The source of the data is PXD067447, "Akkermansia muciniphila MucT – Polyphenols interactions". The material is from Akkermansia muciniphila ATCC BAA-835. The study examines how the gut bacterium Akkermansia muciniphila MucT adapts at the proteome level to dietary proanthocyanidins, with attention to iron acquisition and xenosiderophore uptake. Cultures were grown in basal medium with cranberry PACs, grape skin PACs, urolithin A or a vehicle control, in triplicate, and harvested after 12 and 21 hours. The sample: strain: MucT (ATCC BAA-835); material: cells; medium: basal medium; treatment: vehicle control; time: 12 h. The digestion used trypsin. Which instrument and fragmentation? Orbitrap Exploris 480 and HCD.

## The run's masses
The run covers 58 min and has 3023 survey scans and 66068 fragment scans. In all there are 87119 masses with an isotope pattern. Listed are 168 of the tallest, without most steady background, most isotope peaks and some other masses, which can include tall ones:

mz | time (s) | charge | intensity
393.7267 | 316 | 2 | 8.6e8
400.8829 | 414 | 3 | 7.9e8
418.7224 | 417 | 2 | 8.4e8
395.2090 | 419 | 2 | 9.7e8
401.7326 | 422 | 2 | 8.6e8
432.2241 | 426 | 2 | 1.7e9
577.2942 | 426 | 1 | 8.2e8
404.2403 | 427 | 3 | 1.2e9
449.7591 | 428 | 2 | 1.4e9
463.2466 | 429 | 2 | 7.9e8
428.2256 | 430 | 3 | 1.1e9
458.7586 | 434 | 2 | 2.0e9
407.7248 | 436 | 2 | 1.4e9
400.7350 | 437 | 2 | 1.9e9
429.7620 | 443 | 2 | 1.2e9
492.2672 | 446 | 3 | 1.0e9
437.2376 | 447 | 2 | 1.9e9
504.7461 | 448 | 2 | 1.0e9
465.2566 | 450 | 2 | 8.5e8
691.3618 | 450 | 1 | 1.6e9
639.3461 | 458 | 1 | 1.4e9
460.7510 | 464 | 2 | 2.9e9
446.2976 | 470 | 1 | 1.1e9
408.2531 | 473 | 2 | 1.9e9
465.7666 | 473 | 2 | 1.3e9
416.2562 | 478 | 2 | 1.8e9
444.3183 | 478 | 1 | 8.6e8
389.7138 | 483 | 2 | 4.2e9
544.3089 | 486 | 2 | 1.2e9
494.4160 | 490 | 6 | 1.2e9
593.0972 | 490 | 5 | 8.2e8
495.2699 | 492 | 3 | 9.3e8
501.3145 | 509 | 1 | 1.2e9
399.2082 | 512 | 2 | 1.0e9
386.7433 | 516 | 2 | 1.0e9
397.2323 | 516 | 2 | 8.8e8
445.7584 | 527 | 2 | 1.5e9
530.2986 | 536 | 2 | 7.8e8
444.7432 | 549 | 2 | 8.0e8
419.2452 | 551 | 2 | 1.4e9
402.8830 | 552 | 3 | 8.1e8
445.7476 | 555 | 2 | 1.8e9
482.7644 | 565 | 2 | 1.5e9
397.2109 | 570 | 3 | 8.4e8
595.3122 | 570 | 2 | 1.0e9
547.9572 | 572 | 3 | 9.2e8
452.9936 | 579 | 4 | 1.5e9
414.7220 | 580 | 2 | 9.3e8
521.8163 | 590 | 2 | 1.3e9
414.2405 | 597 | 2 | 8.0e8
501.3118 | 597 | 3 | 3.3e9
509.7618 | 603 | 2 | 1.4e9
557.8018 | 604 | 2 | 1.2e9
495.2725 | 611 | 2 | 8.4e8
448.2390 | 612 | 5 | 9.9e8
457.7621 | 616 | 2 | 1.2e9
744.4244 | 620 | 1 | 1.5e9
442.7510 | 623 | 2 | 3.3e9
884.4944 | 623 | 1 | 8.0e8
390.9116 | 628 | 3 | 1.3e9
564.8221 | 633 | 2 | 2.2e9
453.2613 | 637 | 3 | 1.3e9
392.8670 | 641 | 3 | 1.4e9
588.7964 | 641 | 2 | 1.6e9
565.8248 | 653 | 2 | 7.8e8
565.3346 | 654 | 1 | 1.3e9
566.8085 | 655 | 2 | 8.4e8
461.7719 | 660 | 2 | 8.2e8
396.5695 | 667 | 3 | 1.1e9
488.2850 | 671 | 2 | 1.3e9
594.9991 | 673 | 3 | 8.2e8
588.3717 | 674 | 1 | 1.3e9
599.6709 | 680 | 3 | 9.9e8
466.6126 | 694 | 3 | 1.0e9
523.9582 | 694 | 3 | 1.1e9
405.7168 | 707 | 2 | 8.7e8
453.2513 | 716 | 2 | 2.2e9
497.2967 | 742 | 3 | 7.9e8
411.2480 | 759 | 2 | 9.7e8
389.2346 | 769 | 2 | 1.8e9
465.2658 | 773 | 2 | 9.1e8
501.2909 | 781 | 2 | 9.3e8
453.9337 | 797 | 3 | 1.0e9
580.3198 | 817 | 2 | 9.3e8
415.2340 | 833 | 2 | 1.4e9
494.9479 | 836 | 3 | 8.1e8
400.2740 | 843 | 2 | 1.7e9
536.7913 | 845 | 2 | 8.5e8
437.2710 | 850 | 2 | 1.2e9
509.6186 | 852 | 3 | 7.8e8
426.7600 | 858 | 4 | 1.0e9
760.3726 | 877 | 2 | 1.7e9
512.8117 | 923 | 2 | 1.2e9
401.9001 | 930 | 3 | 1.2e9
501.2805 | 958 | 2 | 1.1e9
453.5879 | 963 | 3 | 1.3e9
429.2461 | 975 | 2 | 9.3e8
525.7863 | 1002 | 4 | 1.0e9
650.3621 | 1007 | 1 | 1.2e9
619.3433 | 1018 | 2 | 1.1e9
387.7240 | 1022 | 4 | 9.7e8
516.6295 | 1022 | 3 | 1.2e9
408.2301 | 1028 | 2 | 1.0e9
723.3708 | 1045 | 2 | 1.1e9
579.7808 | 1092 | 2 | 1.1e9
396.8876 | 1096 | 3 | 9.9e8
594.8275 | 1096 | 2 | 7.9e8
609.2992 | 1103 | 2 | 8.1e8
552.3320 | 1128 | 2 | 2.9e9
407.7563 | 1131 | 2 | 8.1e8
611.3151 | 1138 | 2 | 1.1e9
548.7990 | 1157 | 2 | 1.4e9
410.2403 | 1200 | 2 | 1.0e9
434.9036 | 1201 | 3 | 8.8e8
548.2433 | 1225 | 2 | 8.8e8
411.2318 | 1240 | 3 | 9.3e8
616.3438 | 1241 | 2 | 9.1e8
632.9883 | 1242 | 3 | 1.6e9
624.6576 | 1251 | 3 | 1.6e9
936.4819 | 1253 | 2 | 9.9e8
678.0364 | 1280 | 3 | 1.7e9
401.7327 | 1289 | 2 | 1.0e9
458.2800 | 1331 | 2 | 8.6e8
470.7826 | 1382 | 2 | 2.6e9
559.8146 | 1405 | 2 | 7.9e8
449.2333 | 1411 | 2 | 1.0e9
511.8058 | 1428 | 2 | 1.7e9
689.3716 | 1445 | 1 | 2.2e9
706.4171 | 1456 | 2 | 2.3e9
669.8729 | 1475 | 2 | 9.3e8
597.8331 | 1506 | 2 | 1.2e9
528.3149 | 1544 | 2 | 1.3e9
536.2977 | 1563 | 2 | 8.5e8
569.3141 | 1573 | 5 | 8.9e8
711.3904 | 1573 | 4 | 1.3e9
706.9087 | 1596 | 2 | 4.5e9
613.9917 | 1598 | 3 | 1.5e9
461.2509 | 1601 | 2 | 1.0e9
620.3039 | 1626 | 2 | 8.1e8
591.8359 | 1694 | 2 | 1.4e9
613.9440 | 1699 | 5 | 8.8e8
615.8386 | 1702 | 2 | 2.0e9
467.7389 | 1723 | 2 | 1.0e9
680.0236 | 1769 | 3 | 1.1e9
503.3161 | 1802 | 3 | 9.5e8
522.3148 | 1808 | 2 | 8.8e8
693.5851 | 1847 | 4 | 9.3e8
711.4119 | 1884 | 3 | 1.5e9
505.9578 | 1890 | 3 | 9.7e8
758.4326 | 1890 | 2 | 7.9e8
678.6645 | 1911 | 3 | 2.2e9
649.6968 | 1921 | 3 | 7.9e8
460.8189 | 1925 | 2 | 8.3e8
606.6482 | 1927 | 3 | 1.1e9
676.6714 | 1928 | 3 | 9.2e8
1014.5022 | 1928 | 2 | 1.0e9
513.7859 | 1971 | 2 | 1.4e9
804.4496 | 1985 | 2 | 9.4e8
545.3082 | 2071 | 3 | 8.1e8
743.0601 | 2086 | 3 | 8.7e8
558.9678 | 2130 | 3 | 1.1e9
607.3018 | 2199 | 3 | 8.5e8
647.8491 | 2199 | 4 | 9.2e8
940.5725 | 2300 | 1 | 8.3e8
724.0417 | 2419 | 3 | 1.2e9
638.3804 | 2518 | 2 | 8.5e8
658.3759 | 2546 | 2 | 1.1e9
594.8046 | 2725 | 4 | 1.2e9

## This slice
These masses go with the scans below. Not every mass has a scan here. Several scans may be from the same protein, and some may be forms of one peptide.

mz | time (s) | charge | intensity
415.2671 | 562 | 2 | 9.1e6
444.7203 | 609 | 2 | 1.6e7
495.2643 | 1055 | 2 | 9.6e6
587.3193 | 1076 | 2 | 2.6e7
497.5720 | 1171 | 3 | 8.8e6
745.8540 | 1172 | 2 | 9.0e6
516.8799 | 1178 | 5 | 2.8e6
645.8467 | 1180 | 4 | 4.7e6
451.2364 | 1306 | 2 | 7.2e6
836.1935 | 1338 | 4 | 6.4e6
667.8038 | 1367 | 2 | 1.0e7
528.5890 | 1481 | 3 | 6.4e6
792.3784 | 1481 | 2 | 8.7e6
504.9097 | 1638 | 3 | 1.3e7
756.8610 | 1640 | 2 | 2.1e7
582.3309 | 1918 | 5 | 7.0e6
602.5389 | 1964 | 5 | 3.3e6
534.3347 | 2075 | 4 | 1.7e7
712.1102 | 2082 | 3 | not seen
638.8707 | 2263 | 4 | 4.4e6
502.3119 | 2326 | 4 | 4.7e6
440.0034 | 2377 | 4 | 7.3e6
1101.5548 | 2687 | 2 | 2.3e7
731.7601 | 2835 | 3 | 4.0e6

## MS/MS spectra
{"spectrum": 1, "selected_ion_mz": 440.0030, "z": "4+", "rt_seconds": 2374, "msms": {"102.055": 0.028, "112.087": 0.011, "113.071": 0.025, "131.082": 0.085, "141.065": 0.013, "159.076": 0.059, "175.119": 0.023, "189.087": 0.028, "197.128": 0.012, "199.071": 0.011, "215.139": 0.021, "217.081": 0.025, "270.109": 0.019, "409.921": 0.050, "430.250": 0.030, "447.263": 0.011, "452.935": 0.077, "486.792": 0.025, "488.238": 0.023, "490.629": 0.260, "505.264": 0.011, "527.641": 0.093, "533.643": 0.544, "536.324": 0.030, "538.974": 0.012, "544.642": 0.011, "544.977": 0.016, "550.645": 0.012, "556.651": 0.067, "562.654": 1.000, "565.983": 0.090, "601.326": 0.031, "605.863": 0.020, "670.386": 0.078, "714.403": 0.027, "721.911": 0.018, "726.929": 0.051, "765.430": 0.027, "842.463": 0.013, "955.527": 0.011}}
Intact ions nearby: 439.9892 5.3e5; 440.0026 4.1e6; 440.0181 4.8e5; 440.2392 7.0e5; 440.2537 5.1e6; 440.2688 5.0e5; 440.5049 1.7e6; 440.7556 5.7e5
Peptide: unknown

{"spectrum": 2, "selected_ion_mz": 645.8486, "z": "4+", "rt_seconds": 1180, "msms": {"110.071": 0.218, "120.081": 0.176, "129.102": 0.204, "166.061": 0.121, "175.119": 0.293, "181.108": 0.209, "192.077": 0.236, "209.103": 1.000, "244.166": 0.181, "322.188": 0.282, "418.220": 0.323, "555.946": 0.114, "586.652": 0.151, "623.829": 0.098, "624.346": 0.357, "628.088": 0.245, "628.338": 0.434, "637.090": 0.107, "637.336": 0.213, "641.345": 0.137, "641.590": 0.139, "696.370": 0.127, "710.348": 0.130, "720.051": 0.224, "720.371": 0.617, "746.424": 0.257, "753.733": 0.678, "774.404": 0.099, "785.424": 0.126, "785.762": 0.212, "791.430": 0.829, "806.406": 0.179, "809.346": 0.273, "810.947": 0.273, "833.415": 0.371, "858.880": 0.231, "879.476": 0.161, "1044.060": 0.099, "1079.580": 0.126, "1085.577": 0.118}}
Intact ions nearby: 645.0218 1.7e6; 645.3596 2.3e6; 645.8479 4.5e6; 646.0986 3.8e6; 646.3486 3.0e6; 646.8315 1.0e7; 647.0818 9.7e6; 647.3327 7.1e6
Peptide: AHLTATDLHEHRLPTLKENLDR
Probability correct: 99%
Peaks accounted for: 110.071 (Imm-H) | 175.119 (y1) | 181.108 (a2) | 209.103 (b2) | 322.188 (b3) | 586.652 (y14^3) | 624.346 (y15^3) | 628.088 (y21^4) | 628.338 (y21^4 iso1) | 641.345 (precursor-H2O^4) | 641.590 (precursor-NH3^4) | 696.370 (y17^3) | 710.348 (b7) | 720.051 (y18^3) | 746.424 (y12^2) | 753.733 (y19^3) | 774.404 (y6) | 791.430 (y20^3) | 810.947 (y13^2) | 879.476 (y14^2) | 1044.060 (y17^2) | 1079.580 (y18^2)

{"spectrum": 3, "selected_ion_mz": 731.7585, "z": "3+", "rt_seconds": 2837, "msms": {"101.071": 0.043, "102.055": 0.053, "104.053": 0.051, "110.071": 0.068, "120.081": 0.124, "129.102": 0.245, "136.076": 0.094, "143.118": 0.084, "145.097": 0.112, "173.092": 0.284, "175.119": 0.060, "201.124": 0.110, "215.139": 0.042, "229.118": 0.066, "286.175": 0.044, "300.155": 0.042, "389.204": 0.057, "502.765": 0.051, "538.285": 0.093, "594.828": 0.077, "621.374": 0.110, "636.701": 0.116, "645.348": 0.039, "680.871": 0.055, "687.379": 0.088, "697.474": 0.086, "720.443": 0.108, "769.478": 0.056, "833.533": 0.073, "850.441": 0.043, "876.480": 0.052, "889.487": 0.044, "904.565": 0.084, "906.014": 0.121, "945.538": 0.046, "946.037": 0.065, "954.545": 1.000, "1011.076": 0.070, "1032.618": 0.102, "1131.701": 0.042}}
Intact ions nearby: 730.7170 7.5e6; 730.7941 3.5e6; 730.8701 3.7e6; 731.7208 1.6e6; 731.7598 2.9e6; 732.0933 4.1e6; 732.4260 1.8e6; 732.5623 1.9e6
Peptide: TALPSADRHLVQALVFSVLR
Probability correct: 99%
Peaks accounted for: 101.071 (Imm-Q) | 110.071 (Imm-H) | 120.081 (Imm-F) | 145.097 (a2) | 173.092 (b2) | 175.119 (y1) | 286.175 (b3) | 621.374 (y5) | 636.701 (y17^3) | 645.348 (b12^2) | 680.871 (b13^2) | 720.443 (y6) | 769.478 (y13^2) | 833.533 (y7) | 904.565 (y8) | 906.014 (y16^2) | 945.538 (y17-H2O^2) | 946.037 (y17-NH3^2) | 954.545 (y17^2) | 1011.076 (y18^2) | 1032.618 (y9) | 1131.701 (y10)

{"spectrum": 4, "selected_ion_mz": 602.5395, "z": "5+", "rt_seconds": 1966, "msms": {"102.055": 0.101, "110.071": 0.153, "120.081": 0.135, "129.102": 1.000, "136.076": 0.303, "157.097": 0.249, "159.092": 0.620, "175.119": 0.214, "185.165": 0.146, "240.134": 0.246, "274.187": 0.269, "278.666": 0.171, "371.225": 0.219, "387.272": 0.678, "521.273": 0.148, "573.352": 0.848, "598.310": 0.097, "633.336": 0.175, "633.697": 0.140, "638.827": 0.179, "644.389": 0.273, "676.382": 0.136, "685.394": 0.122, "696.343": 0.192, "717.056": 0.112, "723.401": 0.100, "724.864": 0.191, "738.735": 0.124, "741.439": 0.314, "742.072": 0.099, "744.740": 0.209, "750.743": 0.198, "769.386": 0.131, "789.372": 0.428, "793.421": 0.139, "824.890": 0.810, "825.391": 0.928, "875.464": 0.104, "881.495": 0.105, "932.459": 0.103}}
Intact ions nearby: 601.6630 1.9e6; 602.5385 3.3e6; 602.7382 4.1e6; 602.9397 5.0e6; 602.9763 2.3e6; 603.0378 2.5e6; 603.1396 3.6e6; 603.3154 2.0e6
Peptide: EKTILEEREKLPLSIHYSTPAWLVR
Probability correct: 90%
Peaks accounted for: 102.055 (a1) | 110.071 (Imm-H) | 136.076 (Imm-Y) | 159.092 (Imm-W) | 175.119 (y1) | 240.134 (b2-H2O) | 274.187 (y2) | 278.666 (y4-NH3^2) | 371.225 (y6^2) | 387.272 (y3) | 573.352 (y4) | 644.389 (y5) | 676.382 (b11-H2O^2) | 685.394 (b11^2) | 741.439 (y6)

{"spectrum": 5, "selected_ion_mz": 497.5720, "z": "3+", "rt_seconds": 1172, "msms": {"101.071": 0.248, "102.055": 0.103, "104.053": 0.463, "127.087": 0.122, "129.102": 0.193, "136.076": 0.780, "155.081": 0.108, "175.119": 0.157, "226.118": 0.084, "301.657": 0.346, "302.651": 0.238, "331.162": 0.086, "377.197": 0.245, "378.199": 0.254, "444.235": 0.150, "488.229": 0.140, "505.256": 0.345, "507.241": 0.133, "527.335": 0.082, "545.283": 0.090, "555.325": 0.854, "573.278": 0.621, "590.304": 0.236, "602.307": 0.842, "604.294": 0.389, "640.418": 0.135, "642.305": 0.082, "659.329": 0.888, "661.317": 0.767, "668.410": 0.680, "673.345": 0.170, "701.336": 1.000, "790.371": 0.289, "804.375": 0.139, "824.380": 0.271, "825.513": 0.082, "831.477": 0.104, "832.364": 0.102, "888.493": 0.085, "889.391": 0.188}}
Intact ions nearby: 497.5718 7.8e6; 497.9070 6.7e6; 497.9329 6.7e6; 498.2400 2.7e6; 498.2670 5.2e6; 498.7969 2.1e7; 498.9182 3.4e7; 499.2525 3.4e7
Peptide: RWTEQMGPQMAR
Probability correct: 99%
Peaks accounted for: 101.071 (Imm-Q) | 102.055 (Imm-E) | 104.053 (Imm-M) | 127.087 (int(GP-CO)) | 155.081 (int(GP)) | 175.119 (y1) | 226.118 (int(PQ)) | 301.657 (y5^2) | 377.197 (y3) | 444.235 (b3) | 488.229 (y4-NH3) | 505.256 (y4) | 545.283 (a4) | 573.278 (b4) | 602.307 (y5) | 642.305 (y6-NH3) | 659.329 (y6) | 673.345 (a5) | 701.336 (b5) | 790.371 (y7) | 889.391 (b7)
Likely also present: GRIVEIYGPESSGK, 3+, precursor 497.93. Ions: 378.199 (y4) | 507.241 (y5) | 555.325 (b5) | 604.294 (y6) | 661.317 (y7) | 668.410 (b6) | 824.380 (y8) | 831.477 (b7) | 888.493 (b8)

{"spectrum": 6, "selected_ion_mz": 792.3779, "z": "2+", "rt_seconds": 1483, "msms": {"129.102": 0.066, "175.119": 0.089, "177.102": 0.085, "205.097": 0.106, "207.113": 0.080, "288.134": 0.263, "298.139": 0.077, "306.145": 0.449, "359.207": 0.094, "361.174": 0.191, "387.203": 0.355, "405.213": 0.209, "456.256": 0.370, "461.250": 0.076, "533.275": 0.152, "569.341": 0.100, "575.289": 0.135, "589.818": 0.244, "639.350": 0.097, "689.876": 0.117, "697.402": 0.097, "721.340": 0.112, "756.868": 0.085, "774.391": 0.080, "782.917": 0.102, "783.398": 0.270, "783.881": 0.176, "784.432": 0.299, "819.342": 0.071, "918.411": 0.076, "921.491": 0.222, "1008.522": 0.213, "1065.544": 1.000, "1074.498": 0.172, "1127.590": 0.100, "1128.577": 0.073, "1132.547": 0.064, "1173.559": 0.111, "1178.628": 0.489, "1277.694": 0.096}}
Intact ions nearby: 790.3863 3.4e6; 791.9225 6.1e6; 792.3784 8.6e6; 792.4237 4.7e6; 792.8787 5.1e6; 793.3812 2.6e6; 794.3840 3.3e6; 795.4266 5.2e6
Peptide: SFAETLVDREC[Propionamide]SR
Probability correct: 35%
Peaks accounted for: 175.119 (y1) | 207.113 (a2) | 288.134 (b3-H2O) | 306.145 (b3) | 575.289 (y9^2) | 721.340 (y5) | 819.342 (y6-NH3) | 918.411 (y7-NH3) | 1132.547 (y9-NH3)

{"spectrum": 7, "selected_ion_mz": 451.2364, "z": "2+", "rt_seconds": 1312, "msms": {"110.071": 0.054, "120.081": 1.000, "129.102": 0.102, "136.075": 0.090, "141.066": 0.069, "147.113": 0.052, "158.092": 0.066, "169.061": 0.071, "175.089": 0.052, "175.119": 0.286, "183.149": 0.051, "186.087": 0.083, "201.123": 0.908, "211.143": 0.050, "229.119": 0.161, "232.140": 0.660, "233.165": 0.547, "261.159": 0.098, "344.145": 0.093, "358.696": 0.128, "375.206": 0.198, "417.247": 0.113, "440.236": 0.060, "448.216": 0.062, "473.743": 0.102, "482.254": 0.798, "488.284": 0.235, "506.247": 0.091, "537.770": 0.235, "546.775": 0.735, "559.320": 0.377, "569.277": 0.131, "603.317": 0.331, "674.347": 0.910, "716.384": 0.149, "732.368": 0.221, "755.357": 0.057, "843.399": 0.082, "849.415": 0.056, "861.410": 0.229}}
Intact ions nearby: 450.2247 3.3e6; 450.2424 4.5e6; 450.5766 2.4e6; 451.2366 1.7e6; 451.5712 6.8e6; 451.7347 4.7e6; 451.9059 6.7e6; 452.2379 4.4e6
Peptide: ANPLMPMK
Probability correct: 90%
Peaks accounted for: 129.102 (y1-H2O) | 147.113 (y1) | 158.092 (a2) | 169.061 (b2-NH3) | 186.087 (b2) | 358.696 (y6^2) | 375.206 (y3) | 506.247 (y4) | 716.384 (y6) | 755.357 (b7)

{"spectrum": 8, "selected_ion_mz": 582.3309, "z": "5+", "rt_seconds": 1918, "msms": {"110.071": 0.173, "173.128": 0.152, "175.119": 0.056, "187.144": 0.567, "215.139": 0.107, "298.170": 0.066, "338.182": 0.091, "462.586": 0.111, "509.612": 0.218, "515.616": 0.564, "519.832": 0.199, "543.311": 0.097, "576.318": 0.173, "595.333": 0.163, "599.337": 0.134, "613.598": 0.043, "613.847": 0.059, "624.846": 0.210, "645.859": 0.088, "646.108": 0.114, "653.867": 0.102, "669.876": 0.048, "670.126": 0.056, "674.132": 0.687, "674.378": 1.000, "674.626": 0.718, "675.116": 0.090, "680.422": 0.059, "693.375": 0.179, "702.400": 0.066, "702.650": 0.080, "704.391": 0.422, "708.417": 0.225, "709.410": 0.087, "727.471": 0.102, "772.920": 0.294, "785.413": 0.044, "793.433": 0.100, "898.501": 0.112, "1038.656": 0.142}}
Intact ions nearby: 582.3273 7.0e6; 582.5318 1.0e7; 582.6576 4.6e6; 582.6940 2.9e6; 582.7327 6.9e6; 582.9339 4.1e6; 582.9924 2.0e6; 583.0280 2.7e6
Peptide: TILEEREKLPLSIHYSTPAWLVRR
Probability correct: 90%
Peaks accounted for: 110.071 (Imm-H) | 175.119 (y1) | 187.144 (a2) | 215.139 (b2) | 338.182 (int(SIH)) | 462.586 (y11^3) | 543.311 (y9^2) | 599.337 (y15^3) | 624.846 (y10^2) | 693.375 (y11^2) | 793.433 (y13^2) | 898.501 (y15^2)
Likely also present: GRLNPGIPTLPELLKK, 3+, precursor 582.69. Ions: 595.333 (b6) | 708.417 (b7) | 727.471 (y6) | 1038.656 (y9)

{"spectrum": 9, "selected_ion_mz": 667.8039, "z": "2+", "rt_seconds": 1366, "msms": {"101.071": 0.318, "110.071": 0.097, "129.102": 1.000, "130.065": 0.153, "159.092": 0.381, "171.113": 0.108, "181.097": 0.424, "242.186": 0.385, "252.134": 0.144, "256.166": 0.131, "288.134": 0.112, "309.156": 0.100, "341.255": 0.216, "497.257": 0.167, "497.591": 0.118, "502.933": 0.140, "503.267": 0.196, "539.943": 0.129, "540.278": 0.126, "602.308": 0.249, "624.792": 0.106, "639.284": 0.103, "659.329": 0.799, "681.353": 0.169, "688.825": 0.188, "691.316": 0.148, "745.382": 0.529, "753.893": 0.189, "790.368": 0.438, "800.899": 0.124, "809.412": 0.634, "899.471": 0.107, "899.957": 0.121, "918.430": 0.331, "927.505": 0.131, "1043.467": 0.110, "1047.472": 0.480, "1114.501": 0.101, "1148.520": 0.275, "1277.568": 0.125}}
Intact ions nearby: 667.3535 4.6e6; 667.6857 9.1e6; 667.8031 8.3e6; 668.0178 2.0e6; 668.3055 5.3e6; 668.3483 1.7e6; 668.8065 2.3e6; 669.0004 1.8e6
Compared with scan 5, the neutral mass is about 156.10 Da lighter. Recurring here: that scan's y5, y6 and y7. Moved by the same mass: that scan's b3 to 288.134 (b2 here).
Peptide: WTEQMGPQMAR
Probability correct: 99%
Peaks accounted for: 101.071 (Imm-Q) | 159.092 (Imm-W) | 288.134 (b2) | 602.308 (y5) | 659.329 (y6) | 790.368 (y7) | 918.430 (y8) | 1047.472 (y9) | 1148.520 (y10)

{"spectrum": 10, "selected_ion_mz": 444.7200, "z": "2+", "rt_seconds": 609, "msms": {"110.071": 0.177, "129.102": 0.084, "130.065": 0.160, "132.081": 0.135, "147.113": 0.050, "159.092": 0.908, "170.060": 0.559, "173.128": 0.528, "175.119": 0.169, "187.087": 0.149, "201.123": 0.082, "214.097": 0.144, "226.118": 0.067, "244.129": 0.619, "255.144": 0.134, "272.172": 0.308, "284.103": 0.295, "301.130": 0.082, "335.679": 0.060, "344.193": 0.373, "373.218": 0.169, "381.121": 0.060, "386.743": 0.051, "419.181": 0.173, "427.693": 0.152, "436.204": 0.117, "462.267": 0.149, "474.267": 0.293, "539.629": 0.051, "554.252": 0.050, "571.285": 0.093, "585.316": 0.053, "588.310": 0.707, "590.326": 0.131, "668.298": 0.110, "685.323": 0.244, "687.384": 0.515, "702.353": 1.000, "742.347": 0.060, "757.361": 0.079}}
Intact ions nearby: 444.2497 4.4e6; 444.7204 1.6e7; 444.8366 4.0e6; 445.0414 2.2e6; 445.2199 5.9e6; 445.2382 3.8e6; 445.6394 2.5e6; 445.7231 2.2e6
Peptide: WNNTTPR
Probability correct: 99%
Peaks accounted for: 159.092 (Imm-W) | 175.119 (y1) | 255.144 (y2-NH3) | 272.172 (y2) | 284.103 (b2-NH3) | 301.130 (b2) | 373.218 (y3) | 436.204 (precursor-NH3^2) | 474.267 (y4) | 571.285 (y5-NH3) | 588.310 (y5) | 685.323 (y6-NH3) | 702.353 (y6)

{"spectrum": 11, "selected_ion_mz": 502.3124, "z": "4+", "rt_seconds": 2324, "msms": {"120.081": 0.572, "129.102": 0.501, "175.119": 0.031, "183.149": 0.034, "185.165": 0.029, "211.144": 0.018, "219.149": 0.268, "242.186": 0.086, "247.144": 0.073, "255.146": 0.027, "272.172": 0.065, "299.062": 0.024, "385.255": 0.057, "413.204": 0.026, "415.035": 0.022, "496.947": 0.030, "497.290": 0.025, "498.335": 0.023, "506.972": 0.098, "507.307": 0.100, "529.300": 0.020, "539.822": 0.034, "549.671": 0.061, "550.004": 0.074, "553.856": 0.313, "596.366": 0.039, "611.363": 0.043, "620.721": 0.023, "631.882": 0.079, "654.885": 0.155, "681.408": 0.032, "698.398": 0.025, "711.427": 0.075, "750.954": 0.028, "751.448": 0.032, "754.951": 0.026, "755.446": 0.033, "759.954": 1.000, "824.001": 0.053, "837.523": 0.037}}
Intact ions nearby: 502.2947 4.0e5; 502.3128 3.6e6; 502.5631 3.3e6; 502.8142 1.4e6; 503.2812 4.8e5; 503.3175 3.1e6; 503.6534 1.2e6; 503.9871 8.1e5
Peptide: FVLKPLSDIRPELILPR
Probability correct: 99%
Peaks accounted for: 120.081 (Imm-F) | 175.119 (y1) | 183.149 (int(PL-CO)) | 211.144 (int(PL)) | 219.149 (a2) | 242.186 (int(LK)) | 247.144 (b2) | 255.146 (y2-NH3) | 272.172 (y2) | 385.255 (y3) | 413.204 (int(PLSD)) | 498.335 (y4) | 506.972 (y13^3) | 507.307 (b9^2) | 549.671 (y14^3) | 550.004 (y14^3 iso1) | 553.856 (y9^2) | 611.363 (y10^2) | 654.885 (y11^2) | 698.398 (b12^2) | 711.427 (y12^2) | 750.954 (y13-H2O^2) | 751.448 (y13-NH3^2) | 754.951 (b13^2) | 755.446 (b13^2 iso1) | 759.954 (y13^2) | 824.001 (y14^2) | 837.523 (y7)

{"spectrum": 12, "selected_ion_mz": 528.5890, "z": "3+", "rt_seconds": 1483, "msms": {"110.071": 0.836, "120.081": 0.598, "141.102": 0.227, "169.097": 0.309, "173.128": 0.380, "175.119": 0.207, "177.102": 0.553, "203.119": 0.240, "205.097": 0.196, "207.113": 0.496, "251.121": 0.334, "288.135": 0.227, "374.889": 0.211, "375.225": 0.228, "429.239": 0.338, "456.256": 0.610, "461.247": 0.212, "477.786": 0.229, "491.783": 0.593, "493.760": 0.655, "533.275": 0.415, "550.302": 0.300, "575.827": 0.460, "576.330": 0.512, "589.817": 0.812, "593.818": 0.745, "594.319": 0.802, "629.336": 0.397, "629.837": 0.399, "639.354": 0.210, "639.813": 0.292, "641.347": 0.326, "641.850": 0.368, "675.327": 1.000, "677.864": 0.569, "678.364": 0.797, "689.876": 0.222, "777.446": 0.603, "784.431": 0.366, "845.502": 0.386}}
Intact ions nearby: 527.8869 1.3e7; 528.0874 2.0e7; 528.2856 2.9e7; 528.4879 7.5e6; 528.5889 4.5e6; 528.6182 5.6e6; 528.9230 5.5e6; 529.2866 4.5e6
Peptide: SFAETLVDREC[Propionamide]SR
Probability correct: 35%
Peaks accounted for: 120.081 (Imm-F) | 175.119 (y1) | 207.113 (a2) | 288.135 (b3-H2O) | 639.813 (y10^2) | 675.327 (y11^2)

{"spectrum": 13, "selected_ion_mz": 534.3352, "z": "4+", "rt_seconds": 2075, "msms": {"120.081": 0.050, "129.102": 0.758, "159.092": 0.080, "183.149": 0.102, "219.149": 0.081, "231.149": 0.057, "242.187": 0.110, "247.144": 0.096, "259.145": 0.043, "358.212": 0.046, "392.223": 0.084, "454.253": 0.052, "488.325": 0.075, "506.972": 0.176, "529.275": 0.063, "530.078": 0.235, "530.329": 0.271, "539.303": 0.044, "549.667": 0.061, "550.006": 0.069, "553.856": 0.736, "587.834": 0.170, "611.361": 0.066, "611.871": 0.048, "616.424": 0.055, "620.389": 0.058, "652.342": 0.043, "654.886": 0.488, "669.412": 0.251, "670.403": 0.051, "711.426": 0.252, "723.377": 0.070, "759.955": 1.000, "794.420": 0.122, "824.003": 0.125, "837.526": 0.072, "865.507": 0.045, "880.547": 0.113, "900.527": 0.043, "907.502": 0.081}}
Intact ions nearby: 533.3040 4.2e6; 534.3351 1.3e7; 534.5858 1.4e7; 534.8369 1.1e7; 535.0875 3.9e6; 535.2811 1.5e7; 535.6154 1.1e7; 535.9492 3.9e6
Against scan 11, this peptide measures about 128.09 Da heavier. Shared peaks include that scan's y7, y9^2, y11^2, y12^2, y13^2, y13^3, y14^2 and y14^3.
Peptide: KFVLKPLSDIRPELILPR
Probability correct: 99%
Peaks accounted for: 120.081 (Imm-F) | 219.149 (int(FV-CO)) | 242.187 (int(LK)) | 247.144 (int(FV)) | 259.145 (b2-NH3) | 358.212 (b3-NH3) | 488.325 (b4) | 506.972 (y13^3) | 530.078 (precursor-NH3^4) | 530.329 (precursor-NH3^4 iso1) | 549.667 (y14^3) | 550.006 (y14^3 iso1) | 553.856 (y9^2) | 616.424 (b5) | 620.389 (y16^3) | 654.886 (y11^2) | 669.412 (y17^3) | 711.426 (y12^2) | 759.955 (y13^2) | 824.003 (y14^2) | 837.526 (y7) | 880.547 (y15^2)
Likely also present: QDWPAVIAAADKYR, 3+, precursor 535.28. Ions: 652.342 (y5) | 723.377 (y6) | 794.420 (y7) | 907.502 (y8)

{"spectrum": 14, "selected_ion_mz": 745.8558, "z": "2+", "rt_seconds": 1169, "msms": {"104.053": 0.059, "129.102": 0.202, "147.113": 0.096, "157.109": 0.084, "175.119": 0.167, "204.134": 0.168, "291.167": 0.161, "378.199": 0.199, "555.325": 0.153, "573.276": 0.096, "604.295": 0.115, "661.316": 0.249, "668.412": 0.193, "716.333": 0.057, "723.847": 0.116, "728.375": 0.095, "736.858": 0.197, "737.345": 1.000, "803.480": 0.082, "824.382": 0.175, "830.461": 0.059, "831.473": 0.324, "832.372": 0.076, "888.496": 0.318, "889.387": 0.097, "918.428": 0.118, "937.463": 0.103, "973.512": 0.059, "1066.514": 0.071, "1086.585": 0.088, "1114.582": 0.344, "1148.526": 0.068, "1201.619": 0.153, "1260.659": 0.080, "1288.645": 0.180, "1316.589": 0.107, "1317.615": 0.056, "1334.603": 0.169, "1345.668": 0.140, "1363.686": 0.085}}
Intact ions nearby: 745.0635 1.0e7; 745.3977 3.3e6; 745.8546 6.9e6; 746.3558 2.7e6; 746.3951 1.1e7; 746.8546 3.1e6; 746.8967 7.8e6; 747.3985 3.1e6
The same neutral mass as scan 5, in a different charge state and at about the same time. Recurring here: scan 5's b4, b7 and y1.
Peptide: RWTEQMGPQMAR
Probability correct: 99%
Peaks accounted for: 104.053 (Imm-M) | 157.109 (y1-H2O) | 175.119 (y1) | 573.276 (b4) | 736.858 (precursor-H2O^2) | 737.345 (precursor-NH3^2) | 832.372 (b6) | 889.387 (b7) | 918.428 (y8) | 1148.526 (y10) | 1316.589 (b11) | 1334.603 (y11)
Likely also present: GRIVEIYGPESSGK, 2+, precursor 746.40. Ions: 147.113 (y1) | 204.134 (y2) | 291.167 (y3) | 378.199 (y4) | 555.325 (b5) | 604.295 (y6) | 661.316 (y7) | 668.412 (b6) | 824.382 (y8) | 831.473 (b7) | 888.496 (b8) | 937.463 (y9) | 1114.582 (b10) | 1201.619 (b11) | 1345.668 (b13)

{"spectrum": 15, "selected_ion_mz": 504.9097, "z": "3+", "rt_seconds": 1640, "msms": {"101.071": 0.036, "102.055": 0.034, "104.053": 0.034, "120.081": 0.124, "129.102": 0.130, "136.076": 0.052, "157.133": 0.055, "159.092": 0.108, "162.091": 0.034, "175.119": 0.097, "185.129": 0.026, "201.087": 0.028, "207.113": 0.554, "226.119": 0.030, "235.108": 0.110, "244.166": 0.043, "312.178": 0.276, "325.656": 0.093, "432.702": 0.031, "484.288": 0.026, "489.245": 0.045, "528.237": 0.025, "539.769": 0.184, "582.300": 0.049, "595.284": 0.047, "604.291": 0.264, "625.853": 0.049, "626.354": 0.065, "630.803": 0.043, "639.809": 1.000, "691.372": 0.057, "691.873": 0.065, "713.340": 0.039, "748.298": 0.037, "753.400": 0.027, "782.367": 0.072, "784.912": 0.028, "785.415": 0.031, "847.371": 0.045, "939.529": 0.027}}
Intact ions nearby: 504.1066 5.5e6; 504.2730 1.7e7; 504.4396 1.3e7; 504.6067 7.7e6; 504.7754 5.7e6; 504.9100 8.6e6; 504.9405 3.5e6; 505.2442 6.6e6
Peptide: SFAETLVDRECSR
Probability correct: 99%
Peaks accounted for: 102.055 (Imm-E) | 120.081 (Imm-F) | 175.119 (y1) | 201.087 (int(AE)) | 207.113 (a2) | 235.108 (b2) | 325.656 (y5^2) | 432.702 (y7^2) | 484.288 (int(LVDR)) | 489.245 (y8^2) | 539.769 (y9^2) | 595.284 (y10-H2O^2) | 604.291 (y10^2) | 630.803 (y11-H2O^2) | 639.809 (y11^2) | 713.340 (y12^2) | 748.298 (y6-NH3) | 847.371 (y7-NH3)

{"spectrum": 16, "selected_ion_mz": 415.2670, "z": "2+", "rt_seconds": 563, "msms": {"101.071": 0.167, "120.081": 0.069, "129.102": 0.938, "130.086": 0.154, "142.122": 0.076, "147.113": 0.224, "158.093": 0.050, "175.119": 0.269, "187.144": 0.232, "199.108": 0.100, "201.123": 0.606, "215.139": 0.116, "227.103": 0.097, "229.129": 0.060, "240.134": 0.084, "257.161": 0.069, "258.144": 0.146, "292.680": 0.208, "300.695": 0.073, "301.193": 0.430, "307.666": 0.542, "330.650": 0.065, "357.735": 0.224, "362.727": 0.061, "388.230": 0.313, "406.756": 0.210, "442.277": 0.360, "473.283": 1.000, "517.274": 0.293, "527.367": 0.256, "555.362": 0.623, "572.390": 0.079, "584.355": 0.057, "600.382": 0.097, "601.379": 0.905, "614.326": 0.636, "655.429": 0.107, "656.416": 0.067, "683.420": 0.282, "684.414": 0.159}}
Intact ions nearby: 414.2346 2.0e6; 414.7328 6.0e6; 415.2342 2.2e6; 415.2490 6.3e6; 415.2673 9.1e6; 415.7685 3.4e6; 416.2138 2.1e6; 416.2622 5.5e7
Peptide: RLTALQK
Probability correct: 85%
Peaks accounted for: 101.071 (Imm-Q) | 129.102 (y1-H2O) | 130.086 (y1-NH3) | 147.113 (y1) | 257.161 (y2-H2O) | 258.144 (y2-NH3) | 406.756 (precursor-NH3^2) | 442.277 (b4) | 527.367 (a5) | 555.362 (b5) | 655.429 (a6) | 683.420 (b6)

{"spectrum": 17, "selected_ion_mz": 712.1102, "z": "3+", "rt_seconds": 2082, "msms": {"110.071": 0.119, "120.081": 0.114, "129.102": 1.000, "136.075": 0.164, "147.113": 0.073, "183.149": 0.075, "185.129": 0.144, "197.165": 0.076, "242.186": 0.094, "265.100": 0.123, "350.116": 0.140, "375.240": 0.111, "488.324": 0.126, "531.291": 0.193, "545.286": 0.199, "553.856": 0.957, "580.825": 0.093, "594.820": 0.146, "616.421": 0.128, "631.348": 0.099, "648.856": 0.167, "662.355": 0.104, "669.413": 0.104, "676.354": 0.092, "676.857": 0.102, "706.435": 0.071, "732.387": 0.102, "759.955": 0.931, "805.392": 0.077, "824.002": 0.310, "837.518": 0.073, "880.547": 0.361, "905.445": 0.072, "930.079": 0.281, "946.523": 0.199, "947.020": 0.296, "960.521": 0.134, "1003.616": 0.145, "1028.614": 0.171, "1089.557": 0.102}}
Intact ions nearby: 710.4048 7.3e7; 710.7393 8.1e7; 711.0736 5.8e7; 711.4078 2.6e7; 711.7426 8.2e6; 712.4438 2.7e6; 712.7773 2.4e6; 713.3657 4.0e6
Same neutral mass as scan 13, in a different charge state and at about the same time. Shared peaks include scan 13's b4, b5, y7, y9^2, y13^2, y14^2, y15^2 and y17^3.
Peptide: KFVLKPLSDIRPELILPR
Probability correct: 90%
Peaks accounted for: 120.081 (Imm-F) | 242.186 (int(LK)) | 375.240 (b3) | 488.324 (b4) | 553.856 (y9^2) | 616.421 (b5) | 669.413 (y17^3) | 706.435 (precursor-NH3^3) | 759.955 (y13^2) | 824.002 (y14^2) | 837.518 (y7) | 880.547 (y15^2) | 930.079 (y16^2) | 1003.616 (y17^2) | 1028.614 (b9)

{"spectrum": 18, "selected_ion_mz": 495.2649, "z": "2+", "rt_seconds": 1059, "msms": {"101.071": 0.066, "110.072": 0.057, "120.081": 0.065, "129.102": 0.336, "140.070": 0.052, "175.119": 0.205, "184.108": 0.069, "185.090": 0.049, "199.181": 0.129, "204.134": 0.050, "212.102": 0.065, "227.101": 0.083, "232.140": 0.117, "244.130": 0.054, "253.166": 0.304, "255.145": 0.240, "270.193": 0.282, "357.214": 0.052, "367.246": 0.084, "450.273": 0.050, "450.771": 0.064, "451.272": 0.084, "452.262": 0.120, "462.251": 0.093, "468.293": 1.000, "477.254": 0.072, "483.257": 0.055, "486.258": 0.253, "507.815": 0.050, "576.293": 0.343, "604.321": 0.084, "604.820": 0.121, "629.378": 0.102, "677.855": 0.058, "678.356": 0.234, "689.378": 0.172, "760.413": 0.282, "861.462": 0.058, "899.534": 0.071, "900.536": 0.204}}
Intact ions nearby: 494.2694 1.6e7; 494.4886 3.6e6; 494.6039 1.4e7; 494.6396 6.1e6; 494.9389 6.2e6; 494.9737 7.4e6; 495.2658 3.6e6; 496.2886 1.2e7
Peptide: QTALNC[Propionamide]LR
Probability correct: 75%
Peaks accounted for: 101.071 (a1) | 175.119 (y1) | 212.102 (b2-H2O) | 270.193 (y2-H2O) | 462.251 (y3) | 486.258 (precursor-H2O^2) | 576.293 (y4) | 689.378 (y5) | 760.413 (y6) | 861.462 (y7)

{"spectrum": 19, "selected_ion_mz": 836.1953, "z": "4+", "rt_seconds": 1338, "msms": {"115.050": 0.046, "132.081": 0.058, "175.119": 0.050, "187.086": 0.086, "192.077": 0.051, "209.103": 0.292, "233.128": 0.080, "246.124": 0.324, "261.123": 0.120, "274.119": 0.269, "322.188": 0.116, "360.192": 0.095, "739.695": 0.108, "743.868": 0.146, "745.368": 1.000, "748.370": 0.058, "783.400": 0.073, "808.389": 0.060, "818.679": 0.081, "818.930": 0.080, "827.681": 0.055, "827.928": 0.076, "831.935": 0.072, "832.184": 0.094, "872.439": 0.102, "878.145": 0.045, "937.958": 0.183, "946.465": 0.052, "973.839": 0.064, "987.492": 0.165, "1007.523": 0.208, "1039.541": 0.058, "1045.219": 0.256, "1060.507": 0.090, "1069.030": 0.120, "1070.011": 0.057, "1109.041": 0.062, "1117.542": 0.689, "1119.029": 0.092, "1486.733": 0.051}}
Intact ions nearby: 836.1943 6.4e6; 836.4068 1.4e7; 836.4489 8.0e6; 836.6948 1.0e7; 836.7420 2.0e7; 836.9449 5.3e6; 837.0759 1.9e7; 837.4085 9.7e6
Compared with scan 2, the neutral mass is about 761.39 Da heavier. Shared peaks include that scan's b2, b3 and y1. Moved by the same mass, divided by the ion's charge: scan 2's y15^3 to 878.145 (y22^3 here), y18^3 to 973.839 (y25^3 here), y19^3 to 1007.523 (y26^3 here), y20^3 to 1045.219 (y27^3 here).
Peptide: AHLTATDLHEHRLPTLKENLDRQGSSFVR
Probability correct: 60%
Peaks accounted for: 175.119 (y1) | 209.103 (b2) | 322.188 (b3) | 831.935 (precursor-NH3^4) | 832.184 (precursor-NH3^4 iso1) | 878.145 (y22^3) | 973.839 (y25^3) | 1007.523 (y26^3) | 1045.219 (y27^3)
Likely also present: SWPYVMKEPSNKNYTSYKER, 3+, precursor 836.41. Ions: 274.119 (b2) | 783.400 (y6) | 946.465 (y7) | 1060.507 (y8) | 1486.733 (y12)

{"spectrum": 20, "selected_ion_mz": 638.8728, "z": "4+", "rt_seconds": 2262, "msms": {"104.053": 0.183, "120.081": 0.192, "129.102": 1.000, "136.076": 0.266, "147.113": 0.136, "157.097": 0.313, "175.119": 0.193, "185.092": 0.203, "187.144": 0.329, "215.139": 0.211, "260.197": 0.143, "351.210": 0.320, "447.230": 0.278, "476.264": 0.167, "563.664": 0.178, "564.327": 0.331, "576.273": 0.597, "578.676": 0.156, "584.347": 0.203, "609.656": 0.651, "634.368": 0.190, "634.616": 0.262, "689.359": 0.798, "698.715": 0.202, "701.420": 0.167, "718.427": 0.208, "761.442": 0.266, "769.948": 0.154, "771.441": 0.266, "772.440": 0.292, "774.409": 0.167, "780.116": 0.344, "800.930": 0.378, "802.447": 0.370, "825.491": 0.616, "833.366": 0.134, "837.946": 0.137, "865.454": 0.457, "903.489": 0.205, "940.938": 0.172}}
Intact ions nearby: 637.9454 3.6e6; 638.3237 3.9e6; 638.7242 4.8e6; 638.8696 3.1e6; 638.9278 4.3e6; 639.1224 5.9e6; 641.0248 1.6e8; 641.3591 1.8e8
Peptide: LTPEEIRRLTALQKTILENASR
Probability correct: 90%
Peaks accounted for: 175.119 (y1) | 187.144 (a2) | 215.139 (b2) | 447.230 (y4) | 576.273 (y5) | 584.347 (b15^3) | 634.368 (precursor-H2O^4) | 634.616 (precursor-NH3^4) | 689.359 (y6) | 761.442 (b13^2) | 780.116 (y20^3) | 802.447 (y7) | 825.491 (b14^2) | 903.489 (y8)

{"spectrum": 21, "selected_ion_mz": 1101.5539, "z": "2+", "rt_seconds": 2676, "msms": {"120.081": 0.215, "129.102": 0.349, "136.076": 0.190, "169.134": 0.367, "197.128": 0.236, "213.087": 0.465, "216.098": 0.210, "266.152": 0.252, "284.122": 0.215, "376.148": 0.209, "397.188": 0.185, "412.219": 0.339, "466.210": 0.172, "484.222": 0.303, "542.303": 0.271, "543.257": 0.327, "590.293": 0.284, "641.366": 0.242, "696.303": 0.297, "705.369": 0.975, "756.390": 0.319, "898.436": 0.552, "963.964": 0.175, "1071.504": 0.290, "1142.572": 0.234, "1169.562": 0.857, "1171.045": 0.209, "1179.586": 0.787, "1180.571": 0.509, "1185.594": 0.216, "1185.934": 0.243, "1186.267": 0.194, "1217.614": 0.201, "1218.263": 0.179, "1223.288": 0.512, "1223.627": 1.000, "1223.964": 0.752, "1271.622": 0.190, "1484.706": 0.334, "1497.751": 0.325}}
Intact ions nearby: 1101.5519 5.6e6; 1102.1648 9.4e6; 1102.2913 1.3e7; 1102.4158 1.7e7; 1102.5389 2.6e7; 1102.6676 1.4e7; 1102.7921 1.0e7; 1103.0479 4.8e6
Peptide: unassigned

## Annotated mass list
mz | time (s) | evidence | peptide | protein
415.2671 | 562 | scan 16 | RLTALQK | Sun protein (B2UP28)
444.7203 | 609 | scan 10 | WNNTTPR | Sun protein (B2UP28)
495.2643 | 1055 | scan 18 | QTALNC[Propionamide]LR (uncertain) | Sun protein (B2UP28), if the peptide is right
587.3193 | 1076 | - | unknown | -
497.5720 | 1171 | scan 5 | RWTEQMGPQMAR | Sun protein (B2UP28)
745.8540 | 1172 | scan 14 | RWTEQMGPQMAR | Sun protein (B2UP28)
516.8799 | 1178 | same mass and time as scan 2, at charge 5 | AHLTATDLHEHRLPTLKENLDR | Sun protein (B2UP28)
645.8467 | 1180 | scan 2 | AHLTATDLHEHRLPTLKENLDR | Sun protein (B2UP28)
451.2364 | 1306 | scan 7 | ANPLMPMK | Sun protein (B2UP28)
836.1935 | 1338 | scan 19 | AHLTATDLHEHRLPTLKENLDRQGSSFVR (uncertain) | Sun protein (B2UP28), if the peptide is right
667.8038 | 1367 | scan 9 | WTEQMGPQMAR | Sun protein (B2UP28)
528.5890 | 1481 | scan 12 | SFAETLVDREC[Propionamide]SR (only a guess) | Sun protein (B2UP28), if the peptide is right
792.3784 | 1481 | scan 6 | SFAETLVDREC[Propionamide]SR (only a guess) | Sun protein (B2UP28), if the peptide is right
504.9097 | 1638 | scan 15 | SFAETLVDRECSR | Sun protein (B2UP28)
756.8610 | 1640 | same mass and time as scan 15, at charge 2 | SFAETLVDRECSR | Sun protein (B2UP28)
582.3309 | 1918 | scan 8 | TILEEREKLPLSIHYSTPAWLVRR | Sun protein (B2UP28)
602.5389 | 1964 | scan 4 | EKTILEEREKLPLSIHYSTPAWLVR | Sun protein (B2UP28)
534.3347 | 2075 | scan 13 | KFVLKPLSDIRPELILPR | 2-amino-4-hydroxy-6-hydroxymethyldihydropteridine pyrophosphokinase (B2UMF0)
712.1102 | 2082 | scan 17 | KFVLKPLSDIRPELILPR | 2-amino-4-hydroxy-6-hydroxymethyldihydropteridine pyrophosphokinase (B2UMF0)
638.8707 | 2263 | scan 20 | LTPEEIRRLTALQKTILENASR | Sun protein (B2UP28)
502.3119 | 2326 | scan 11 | FVLKPLSDIRPELILPR | 2-amino-4-hydroxy-6-hydroxymethyldihydropteridine pyrophosphokinase (B2UMF0)
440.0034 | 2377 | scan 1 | unknown | -
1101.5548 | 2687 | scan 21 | unknown | -
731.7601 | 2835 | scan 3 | TALPSADRHLVQALVFSVLR | Sun protein (B2UP28)

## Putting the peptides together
- Scans 2, 3, 4, 5, 7, 8, 9, 10, 14, 15, 16 and 20: 11 peptides of Sun protein (Amuc_0561, B2UP28). These scans cover residues 24-56, 125-161, 166-172, 177-184, 260-281 and 331-352 of its 412 residues. Scans 6, 12, 18 and 19 may belong here too.
- Scans 11, 13 and 17: 2 peptides of 2-amino-4-hydroxy-6-hydroxymethyldihydropteridine pyrophosphokinase (Amuc_0256, B2UMF0). These scans cover residues 126-143 of its 169 residues.